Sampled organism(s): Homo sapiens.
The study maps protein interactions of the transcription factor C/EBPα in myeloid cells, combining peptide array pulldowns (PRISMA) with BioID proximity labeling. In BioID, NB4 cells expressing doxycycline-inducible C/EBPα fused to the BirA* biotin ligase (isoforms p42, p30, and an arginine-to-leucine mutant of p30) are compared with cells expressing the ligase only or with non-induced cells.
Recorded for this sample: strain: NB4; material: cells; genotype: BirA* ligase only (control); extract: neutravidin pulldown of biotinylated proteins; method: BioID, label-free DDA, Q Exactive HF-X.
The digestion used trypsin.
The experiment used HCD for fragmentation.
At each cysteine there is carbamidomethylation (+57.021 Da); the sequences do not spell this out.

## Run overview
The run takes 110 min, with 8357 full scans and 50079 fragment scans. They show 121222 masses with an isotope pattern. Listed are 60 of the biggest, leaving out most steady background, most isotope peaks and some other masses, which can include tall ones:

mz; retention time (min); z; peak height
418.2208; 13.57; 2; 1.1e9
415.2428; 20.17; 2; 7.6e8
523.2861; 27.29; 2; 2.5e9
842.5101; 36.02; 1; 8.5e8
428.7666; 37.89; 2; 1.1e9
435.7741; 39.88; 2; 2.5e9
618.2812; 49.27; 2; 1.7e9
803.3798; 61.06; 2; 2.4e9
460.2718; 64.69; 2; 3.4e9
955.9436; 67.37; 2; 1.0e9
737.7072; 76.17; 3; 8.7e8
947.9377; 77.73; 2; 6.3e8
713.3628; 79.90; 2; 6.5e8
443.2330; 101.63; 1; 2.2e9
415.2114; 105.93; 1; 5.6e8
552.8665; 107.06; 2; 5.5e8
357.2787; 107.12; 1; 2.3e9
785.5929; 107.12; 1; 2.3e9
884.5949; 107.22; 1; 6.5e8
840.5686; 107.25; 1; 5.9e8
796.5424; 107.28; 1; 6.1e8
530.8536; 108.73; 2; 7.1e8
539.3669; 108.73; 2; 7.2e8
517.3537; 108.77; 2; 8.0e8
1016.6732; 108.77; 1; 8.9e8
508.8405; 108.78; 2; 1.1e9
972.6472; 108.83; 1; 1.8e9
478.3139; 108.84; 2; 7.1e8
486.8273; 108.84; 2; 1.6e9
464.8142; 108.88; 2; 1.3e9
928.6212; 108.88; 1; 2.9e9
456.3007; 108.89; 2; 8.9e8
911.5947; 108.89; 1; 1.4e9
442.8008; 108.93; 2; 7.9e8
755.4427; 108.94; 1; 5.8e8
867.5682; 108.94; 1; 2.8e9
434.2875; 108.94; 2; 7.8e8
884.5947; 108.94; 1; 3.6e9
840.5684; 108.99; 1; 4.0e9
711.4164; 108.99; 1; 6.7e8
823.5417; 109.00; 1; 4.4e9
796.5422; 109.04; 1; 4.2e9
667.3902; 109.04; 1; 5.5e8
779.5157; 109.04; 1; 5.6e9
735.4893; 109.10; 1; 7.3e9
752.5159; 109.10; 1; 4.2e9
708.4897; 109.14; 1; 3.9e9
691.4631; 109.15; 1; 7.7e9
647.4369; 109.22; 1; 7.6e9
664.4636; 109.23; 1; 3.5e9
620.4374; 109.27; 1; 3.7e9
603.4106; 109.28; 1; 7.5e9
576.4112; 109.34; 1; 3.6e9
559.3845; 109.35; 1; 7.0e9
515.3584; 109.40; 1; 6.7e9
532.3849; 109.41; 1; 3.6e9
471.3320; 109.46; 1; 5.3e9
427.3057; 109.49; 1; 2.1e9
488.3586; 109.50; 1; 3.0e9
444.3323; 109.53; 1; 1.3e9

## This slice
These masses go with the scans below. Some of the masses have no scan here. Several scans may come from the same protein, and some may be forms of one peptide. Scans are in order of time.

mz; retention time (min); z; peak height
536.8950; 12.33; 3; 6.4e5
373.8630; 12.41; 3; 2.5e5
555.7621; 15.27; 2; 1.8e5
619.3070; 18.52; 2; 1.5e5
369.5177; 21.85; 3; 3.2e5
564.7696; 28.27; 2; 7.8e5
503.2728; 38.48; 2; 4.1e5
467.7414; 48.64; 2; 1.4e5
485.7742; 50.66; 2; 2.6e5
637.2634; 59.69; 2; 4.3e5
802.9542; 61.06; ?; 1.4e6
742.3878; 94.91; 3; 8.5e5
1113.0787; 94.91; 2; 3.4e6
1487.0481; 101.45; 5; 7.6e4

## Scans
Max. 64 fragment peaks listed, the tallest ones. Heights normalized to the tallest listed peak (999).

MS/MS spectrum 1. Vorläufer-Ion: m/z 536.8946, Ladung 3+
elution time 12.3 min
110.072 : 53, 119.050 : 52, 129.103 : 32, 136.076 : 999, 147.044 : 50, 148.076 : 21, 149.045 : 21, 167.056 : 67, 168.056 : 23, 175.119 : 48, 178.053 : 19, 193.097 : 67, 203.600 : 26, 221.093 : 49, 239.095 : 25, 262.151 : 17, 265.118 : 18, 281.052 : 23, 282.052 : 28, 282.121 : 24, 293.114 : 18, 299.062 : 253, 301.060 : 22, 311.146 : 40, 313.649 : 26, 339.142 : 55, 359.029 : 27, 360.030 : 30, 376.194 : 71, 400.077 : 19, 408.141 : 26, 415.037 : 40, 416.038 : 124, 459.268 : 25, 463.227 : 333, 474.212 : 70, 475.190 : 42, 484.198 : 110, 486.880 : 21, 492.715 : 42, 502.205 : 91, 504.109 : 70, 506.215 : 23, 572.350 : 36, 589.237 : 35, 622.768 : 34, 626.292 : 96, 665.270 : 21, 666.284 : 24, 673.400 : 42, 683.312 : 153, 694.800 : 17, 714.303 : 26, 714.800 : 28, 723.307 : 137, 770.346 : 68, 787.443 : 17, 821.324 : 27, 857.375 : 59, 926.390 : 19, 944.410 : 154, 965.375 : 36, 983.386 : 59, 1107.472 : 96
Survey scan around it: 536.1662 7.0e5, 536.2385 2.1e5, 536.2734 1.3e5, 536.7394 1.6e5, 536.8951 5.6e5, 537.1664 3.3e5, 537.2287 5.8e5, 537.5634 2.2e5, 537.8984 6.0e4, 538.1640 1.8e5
Ranked matches:
#1 YGGSHYSSSGYSNSR, 99%
Fragment annotation: 110.072 [imm(H)] | 136.076 [imm(Y)] | 175.119 [y1] | 193.097 [a2] | 221.093 [b2] | 262.151 [y2] | 282.121 [internal-GSH] | 313.649 [y5(2+)] | 339.142 [internal-GGSH] | 376.194 [y3] | 463.227 [y4] | 474.212 [a5] | 484.198 [b5-18] | 502.205 [b5] | 622.768 [y11(2+)] | 626.292 [y5] | 665.270 [b6] | 666.284 [y12(2+)] | 683.312 [y6] | 694.800 [y13(2+)] | 714.303 [y14-18(2+)] | 714.800 [y14-17(2+)] | 723.307 [y14(2+)] | 770.346 [y7] | 821.324 [b8-18] | 857.375 [y8] | 926.390 [y9-18] | 944.410 [y9] | 965.375 [b10-18] | 983.386 [b10] | 1107.472 [y10]

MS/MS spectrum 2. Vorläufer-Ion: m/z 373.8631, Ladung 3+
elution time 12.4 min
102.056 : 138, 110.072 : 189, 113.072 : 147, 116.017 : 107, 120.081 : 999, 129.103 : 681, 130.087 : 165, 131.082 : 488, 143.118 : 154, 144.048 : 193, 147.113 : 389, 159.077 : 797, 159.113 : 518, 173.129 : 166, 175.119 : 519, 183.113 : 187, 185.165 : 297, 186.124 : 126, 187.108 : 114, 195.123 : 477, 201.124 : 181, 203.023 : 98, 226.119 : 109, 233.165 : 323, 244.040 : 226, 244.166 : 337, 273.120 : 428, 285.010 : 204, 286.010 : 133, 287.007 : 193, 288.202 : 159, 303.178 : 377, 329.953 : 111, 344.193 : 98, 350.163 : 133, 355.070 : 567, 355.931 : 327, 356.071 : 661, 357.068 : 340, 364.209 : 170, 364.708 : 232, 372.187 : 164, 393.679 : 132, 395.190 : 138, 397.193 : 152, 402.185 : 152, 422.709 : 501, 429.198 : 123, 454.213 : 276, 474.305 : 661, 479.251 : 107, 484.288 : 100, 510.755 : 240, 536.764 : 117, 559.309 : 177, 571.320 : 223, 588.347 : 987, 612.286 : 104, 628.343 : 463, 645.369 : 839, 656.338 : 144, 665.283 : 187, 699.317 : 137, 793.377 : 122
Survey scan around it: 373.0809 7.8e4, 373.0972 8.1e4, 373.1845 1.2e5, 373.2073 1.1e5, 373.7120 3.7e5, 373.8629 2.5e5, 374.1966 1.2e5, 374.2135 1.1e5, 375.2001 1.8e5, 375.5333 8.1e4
Ranked matches:
#1 VLNKEEMEK, 90%
Fragment annotation: 102.056 [imm(E)] | 129.103 [y1-18] | 130.087 [y1-17] | 147.113 [y1] | 185.165 [a2] | 397.193 [y6(2+)] | 454.213 [y7(2+)] | 510.755 [y8(2+)] | 665.283 [y5] | 793.377 [y6]

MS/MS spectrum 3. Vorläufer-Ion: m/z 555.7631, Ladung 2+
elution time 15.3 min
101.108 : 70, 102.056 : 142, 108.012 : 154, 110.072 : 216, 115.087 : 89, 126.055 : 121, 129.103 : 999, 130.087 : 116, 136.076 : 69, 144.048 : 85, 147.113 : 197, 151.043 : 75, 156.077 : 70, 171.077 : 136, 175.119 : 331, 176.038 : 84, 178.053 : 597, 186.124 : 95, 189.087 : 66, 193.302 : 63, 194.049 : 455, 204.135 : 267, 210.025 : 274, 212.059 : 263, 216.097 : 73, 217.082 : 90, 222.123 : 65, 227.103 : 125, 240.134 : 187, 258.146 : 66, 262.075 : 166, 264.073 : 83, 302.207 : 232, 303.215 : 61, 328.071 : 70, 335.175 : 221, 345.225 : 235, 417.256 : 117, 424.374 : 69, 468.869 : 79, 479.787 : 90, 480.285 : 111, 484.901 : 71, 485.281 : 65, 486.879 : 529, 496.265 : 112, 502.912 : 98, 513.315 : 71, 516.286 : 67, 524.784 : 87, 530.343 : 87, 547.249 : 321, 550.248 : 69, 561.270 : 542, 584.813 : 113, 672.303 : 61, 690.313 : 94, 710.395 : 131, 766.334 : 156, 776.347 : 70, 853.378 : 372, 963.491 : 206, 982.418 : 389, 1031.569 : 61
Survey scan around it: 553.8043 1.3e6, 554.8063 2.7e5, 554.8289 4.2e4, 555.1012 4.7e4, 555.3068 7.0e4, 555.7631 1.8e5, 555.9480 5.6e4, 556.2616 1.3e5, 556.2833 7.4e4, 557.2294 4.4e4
Ranked matches:
#1 KEYEPEMGK, 99%
Fragment annotation: 101.108 [a1] | 102.056 [imm(E)] | 129.103 [y1-18] | 130.087 [y1-17] | 136.076 [imm(Y)] | 147.113 [y1] | 186.124 [y2-18] | 204.135 [y2] | 240.134 [b2-18] | 258.146 [b2] | 335.175 [y3] | 547.249 [parent-17(2+)] | 550.248 [b4] | 561.270 [y5] | 672.303 [y6-18] | 690.313 [y6] | 776.347 [b6] | 853.378 [y7] | 982.418 [y8]

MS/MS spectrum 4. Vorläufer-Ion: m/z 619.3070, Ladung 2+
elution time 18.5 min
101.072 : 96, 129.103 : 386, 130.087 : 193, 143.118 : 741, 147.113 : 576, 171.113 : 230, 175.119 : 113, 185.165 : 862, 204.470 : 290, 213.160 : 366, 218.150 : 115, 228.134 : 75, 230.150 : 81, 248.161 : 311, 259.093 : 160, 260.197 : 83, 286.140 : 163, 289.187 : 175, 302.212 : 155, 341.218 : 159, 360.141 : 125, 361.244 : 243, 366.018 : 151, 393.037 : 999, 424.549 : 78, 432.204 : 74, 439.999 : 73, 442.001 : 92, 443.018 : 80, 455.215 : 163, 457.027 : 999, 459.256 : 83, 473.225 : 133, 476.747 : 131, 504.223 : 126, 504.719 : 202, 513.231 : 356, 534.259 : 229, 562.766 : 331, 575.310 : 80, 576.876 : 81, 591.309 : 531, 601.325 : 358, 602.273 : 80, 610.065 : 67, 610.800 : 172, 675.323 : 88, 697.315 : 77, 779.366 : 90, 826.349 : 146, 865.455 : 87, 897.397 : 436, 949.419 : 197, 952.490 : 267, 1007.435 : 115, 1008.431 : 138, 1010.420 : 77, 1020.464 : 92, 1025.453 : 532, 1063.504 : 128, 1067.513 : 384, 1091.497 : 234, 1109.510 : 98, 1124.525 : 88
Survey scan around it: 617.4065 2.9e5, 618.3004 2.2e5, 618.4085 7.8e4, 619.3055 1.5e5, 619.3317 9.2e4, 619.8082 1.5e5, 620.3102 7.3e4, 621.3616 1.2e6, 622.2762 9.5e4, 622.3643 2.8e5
Ranked matches:
#1 IVQAEGEAEAAK, carrying a sodium ion in place of a proton (+21.982 Da) at an undetermined site, 90%
Fragment annotation: 101.072 [imm(Q)] | 129.103 [y1-18] | 130.087 [y1-17] | 147.113 [y1] | 185.165 [a2] | 213.160 [b2] | 218.150 [y2] | 289.187 [y3] | 341.218 [b3] | 504.223 [y10-18(2+)] | 504.719 [y10-17(2+)] | 513.231 [y10(2+)] | 562.766 [y11(2+)] | 610.800 [parent-17(2+)] | 675.323 [y7] | 826.349 [y8] | 897.397 [y9] | 949.419 [b9] | 1007.435 [y10-18] | 1008.431 [y10-17] | 1020.464 [b10] | 1025.453 [y10] | 1063.504 [a11] | 1091.497 [b11] | 1124.525 [y11]

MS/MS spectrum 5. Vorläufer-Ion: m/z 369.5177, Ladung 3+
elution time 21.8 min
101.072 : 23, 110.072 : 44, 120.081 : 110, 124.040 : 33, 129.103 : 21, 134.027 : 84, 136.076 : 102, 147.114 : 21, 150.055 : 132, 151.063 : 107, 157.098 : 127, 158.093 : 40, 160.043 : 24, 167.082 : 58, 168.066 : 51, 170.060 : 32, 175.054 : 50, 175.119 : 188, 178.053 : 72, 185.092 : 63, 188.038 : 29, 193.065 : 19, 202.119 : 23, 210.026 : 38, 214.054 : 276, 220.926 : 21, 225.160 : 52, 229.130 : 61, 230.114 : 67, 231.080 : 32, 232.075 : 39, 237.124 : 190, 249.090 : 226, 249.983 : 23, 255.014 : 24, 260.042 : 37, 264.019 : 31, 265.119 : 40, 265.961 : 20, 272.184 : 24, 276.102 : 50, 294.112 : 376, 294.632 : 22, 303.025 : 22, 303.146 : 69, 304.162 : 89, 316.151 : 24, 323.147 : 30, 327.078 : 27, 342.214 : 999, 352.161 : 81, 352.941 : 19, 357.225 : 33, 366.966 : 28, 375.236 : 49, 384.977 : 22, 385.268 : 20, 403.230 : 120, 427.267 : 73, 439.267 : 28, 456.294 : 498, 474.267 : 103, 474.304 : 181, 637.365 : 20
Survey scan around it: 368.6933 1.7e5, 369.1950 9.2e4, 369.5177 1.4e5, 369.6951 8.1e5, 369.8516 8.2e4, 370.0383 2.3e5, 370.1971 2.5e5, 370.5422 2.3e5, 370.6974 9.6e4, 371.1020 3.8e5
Ranked matches:
#1 GQHFYAVER, 99%
Fragment annotation: 101.072 [imm(Q)] | 110.072 [imm(H)] | 120.081 [imm(F)] | 136.076 [imm(Y)] | 158.093 [a2] | 175.119 [y1] | 202.119 [y3(2+)] | 304.162 [y2] | 323.147 [b3] | 403.230 [y3] | 474.267 [y4]

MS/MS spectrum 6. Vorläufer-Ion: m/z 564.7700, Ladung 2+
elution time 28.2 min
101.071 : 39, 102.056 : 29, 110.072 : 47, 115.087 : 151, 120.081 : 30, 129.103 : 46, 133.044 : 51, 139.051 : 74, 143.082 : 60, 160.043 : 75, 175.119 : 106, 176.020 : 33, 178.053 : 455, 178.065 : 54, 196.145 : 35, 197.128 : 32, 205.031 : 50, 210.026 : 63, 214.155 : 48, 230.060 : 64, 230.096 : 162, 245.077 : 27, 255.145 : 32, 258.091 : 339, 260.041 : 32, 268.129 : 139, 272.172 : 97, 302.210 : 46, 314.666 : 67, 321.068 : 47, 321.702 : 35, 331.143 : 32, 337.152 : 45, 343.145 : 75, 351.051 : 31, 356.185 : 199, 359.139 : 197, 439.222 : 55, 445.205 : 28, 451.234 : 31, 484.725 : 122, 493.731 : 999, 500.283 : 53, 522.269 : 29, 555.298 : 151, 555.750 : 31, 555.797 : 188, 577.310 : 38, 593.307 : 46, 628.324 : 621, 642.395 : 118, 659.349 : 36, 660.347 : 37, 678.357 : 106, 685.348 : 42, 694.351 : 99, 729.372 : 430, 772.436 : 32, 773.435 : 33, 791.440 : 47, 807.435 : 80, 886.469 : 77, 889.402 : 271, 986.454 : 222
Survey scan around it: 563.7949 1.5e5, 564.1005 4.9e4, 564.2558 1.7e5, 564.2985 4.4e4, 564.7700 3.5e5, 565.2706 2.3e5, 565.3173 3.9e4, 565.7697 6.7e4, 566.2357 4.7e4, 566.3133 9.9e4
Ranked matches:
#1 AAPCTPCVPR, 99%
Fragment annotation: 115.087 [a2] | 133.044 [imm(C(cam))] | 143.082 [b2] | 175.119 [y1] | 197.128 [internal-VP] | 230.096 [internal-PC-28] | 255.145 [y2-17] | 258.091 [internal-PC] | 272.172 [y2] | 314.666 [y5(2+)] | 356.185 [y6-18(2+)] | 359.139 [internal-PCT] | 445.205 [y7(2+)] | 484.725 [y8-18(2+)] | 493.731 [y8(2+)] | 628.324 [y5] | 729.372 [y6] | 889.402 [y7] | 986.454 [y8]

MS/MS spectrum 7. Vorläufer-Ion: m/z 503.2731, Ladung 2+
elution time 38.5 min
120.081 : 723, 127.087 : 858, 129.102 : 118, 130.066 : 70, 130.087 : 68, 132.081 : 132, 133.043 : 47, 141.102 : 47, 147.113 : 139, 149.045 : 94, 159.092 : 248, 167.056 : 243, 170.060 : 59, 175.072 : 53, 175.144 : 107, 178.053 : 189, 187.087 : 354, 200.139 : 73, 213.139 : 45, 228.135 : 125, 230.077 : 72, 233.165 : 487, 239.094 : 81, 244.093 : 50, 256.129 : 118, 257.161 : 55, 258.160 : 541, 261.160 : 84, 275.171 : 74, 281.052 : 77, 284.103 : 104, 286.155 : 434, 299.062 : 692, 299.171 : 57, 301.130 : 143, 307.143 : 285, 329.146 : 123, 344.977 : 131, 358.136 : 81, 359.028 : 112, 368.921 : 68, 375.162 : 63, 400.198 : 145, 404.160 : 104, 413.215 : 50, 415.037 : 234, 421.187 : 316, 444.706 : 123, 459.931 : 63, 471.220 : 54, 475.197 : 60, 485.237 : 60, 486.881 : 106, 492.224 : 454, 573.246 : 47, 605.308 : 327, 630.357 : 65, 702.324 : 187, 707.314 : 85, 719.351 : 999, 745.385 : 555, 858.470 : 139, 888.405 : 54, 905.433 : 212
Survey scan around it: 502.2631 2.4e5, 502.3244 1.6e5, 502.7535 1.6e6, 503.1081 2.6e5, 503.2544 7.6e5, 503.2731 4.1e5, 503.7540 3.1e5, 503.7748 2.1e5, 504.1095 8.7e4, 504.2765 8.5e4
Ranked matches:
#1 FLDQNLQK, 99%
Fragment annotation: 120.081 [imm(F)] | 129.102 [y1-18] | 130.087 [y1-17] | 147.113 [y1] | 233.165 [a2] | 257.161 [y2-18] | 261.160 [b2] | 275.171 [y2] | 630.357 [y5] | 745.385 [y6] | 858.470 [y7]
Apparently also in the isolation window: VWNLANCK (2+), giving 286.155 [b2] | 307.143 [y2] | 400.198 [b3] | 421.187 [y3] | 492.224 [y4] | 605.308 [y5] | 719.351 [y6] | 905.433 [y7]

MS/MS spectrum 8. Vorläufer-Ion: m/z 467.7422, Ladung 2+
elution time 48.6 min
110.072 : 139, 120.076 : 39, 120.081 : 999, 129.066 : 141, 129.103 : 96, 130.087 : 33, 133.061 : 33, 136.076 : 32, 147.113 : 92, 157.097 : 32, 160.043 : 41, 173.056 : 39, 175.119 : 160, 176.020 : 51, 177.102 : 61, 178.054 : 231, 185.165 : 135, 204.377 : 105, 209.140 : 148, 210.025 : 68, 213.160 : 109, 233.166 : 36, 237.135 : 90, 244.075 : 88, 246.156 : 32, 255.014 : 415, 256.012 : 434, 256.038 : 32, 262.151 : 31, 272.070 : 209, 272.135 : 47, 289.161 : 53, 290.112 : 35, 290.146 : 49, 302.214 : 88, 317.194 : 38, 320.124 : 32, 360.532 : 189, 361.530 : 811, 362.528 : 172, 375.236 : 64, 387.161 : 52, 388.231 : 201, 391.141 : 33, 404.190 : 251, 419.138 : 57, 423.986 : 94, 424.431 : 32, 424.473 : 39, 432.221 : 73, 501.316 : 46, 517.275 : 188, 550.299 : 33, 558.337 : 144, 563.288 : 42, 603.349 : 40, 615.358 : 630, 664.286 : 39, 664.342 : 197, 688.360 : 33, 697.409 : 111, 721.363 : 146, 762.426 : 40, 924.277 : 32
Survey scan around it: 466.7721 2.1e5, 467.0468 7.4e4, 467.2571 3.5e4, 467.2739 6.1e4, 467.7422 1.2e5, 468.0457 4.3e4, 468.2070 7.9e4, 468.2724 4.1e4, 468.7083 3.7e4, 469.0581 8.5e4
Ranked matches:
#1 DGFGGLAAAR, 99%
Fragment annotation: 120.081 [imm(F)] | 173.056 [b2] | 175.119 [y1] | 246.156 [y2] | 317.194 [y3] | 320.124 [b3] | 388.231 [y4] | 501.316 [y5] | 558.337 [y6] | 615.358 [y7] | 762.426 [y8]

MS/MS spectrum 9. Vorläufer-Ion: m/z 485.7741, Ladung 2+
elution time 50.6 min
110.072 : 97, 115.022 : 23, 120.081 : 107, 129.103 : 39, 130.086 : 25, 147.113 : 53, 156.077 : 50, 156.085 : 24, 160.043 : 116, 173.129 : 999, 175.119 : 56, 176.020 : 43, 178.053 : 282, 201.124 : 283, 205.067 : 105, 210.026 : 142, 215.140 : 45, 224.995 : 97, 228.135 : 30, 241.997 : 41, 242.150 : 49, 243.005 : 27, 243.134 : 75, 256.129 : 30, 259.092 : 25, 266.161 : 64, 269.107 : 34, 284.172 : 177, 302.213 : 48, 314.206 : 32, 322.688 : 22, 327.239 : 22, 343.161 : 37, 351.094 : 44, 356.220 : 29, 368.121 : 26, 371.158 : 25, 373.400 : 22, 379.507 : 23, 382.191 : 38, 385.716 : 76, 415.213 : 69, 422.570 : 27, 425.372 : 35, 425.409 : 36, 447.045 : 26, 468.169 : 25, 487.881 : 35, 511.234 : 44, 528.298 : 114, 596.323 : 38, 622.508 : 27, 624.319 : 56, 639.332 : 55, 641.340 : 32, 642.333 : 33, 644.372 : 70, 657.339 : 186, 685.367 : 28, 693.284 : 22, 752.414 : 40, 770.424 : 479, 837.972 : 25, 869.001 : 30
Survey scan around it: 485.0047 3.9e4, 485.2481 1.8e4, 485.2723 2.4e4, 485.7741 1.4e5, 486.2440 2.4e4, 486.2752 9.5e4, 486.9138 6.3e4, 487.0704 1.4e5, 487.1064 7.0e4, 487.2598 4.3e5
Ranked matches:
#1 SILEIMHK, 99%
Fragment annotation: 110.072 [imm(H)] | 129.103 [y1-18] | 130.086 [y1-17] | 147.113 [y1] | 173.129 [a2] | 201.124 [b2] | 215.140 [internal-LE-28] | 243.134 [internal-LE] | 266.161 [y2-18] | 269.107 [internal-MH] | 284.172 [y2] | 314.206 [b3] | 356.220 [internal-ILE] | 382.191 [internal-IMH] | 385.716 [y6(2+)] | 415.213 [y3] | 511.234 [internal-EIMH] | 528.298 [y4] | 639.332 [y5-18] | 657.339 [y5] | 752.414 [y6-18] | 770.424 [y6]

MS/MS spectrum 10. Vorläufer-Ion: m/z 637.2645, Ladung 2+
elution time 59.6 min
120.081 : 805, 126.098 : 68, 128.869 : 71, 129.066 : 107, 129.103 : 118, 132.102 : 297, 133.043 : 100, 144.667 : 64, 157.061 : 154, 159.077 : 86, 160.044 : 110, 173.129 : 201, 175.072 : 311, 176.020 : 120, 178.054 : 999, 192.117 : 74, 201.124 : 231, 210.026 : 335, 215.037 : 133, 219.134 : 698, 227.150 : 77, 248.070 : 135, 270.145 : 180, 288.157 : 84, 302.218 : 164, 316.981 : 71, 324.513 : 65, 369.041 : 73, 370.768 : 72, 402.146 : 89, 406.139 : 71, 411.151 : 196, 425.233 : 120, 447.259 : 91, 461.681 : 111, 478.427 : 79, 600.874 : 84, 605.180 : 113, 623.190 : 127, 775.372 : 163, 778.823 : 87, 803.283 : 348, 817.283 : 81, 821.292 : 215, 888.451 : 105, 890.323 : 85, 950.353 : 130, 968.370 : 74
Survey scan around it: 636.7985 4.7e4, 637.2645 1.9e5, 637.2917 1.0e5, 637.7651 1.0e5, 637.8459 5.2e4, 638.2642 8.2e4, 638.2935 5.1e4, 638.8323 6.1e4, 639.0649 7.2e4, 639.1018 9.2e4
Ranked matches:
#1 TGSCCGPTFSSL, 99%
Fragment annotation: 120.081 [imm(F)] | 132.102 [y1] | 133.043 [imm(C(cam))] | 159.077 [b2] | 201.124 [y2-18] | 219.134 [y2] | 288.157 [y3-18] | 406.139 [b4] | 605.180 [b6-18] | 623.190 [b6] | 803.283 [b8-18] | 821.292 [b8] | 950.353 [b9-18] | 968.370 [b9]

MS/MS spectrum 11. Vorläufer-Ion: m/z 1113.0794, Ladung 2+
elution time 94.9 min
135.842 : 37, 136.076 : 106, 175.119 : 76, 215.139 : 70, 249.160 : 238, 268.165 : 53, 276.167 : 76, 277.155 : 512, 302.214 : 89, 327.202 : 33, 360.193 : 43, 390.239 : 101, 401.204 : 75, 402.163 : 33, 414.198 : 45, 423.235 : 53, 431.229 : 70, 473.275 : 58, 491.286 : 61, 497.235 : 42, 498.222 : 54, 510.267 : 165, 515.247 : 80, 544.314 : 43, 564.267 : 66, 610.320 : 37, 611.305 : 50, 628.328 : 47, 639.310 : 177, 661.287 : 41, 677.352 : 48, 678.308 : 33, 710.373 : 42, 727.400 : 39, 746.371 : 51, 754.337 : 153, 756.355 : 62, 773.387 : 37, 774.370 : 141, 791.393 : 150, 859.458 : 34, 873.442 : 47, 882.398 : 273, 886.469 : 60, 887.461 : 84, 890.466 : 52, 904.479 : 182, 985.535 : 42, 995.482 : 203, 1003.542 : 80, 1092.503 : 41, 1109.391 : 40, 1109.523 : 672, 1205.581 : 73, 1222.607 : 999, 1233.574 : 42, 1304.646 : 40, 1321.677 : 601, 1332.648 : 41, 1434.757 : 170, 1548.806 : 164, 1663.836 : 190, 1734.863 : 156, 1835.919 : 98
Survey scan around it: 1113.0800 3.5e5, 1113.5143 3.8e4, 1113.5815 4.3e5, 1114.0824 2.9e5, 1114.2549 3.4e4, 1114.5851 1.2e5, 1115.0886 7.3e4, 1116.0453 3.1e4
Ranked matches:
#1 IYLTADNLVLNLQDESFTR, 99%
Fragment annotation: 136.076 [imm(Y)] | 175.119 [y1] | 215.139 [internal-LT] | 249.160 [a2] | 276.167 [y2] | 277.155 [b2] | 327.202 [internal-NLV] | 390.239 [b3] | 401.204 [internal-LTAD] | 402.163 [internal-TADN] | 414.198 [internal-ADNL] | 423.235 [y3] | 473.275 [b4-18] | 491.286 [b4] | 510.267 [y4] | 544.314 [b5-18] | 639.310 [y5] | 677.352 [b6] | 754.337 [y6] | 773.387 [b7-18] | 774.370 [b7-17] | 791.393 [b7] | 882.398 [y7] | 886.469 [b8-18] | 904.479 [b8] | 985.535 [b9-18] | 995.482 [y8] | 1003.542 [b9] | 1092.503 [y9-17] | 1109.523 [y9] | 1205.581 [y10-17] | 1222.607 [y10] | 1304.646 [y11-17] | 1321.677 [y11] | 1434.757 [y12] | 1548.806 [y13] | 1663.836 [y14] | 1734.863 [y15] | 1835.919 [y16]

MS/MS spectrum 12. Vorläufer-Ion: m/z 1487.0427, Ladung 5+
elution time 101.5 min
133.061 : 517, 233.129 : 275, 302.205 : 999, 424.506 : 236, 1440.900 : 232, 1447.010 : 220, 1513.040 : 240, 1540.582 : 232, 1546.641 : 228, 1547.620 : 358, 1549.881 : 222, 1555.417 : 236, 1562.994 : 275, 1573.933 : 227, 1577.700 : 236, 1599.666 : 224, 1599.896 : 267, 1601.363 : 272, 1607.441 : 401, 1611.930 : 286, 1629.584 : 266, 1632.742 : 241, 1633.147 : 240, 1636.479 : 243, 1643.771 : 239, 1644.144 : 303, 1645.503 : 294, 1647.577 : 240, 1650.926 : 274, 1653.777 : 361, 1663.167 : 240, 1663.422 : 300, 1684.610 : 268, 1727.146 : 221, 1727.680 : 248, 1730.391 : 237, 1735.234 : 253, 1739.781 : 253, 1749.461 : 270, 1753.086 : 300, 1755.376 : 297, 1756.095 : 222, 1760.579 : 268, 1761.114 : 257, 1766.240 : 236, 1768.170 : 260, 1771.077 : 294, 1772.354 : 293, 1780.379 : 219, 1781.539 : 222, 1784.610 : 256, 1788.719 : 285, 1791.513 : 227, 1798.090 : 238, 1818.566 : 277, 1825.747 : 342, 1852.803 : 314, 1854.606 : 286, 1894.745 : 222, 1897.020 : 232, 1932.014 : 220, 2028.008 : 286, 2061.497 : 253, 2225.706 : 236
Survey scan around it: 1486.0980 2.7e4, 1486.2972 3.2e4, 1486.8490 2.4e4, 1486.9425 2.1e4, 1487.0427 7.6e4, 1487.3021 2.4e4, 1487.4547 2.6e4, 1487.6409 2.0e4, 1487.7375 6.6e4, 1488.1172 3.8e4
Ranked matches: none found

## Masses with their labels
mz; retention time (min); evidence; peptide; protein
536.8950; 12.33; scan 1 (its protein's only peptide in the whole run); YGGSHYSSSGYSNSR; SRSF8 (rests on one peptide)
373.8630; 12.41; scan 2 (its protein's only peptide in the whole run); VLNKEEMEK; CASP1 (rests on one peptide)
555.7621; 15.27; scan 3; KEYEPEMGK; ATP2A2 (or a close relative)
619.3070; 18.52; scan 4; IVQAEGEAEAAK with a sodium ion in place of a proton (+21.982 Da); the site is not settled; PHB2
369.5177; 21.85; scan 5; GQHFYAVER; TRIP6
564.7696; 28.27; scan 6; AAPCTPCVPR; -
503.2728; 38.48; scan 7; FLDQNLQK; DSP
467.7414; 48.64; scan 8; DGFGGLAAAR; FUBP3
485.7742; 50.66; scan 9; SILEIMHK; IGF2BP3
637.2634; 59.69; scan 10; TGSCCGPTFSSL; -
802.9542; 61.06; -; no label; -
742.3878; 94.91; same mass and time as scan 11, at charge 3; IYLTADNLVLNLQDESFTR; PHB2
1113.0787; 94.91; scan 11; IYLTADNLVLNLQDESFTR; PHB2
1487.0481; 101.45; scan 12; no label; -

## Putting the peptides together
- Scans 4 and 11: 2 peptides of Prohibitin-2 (PHB2, Q99623). These scans cover residues 225-236 and 271-289 of its 299 residues.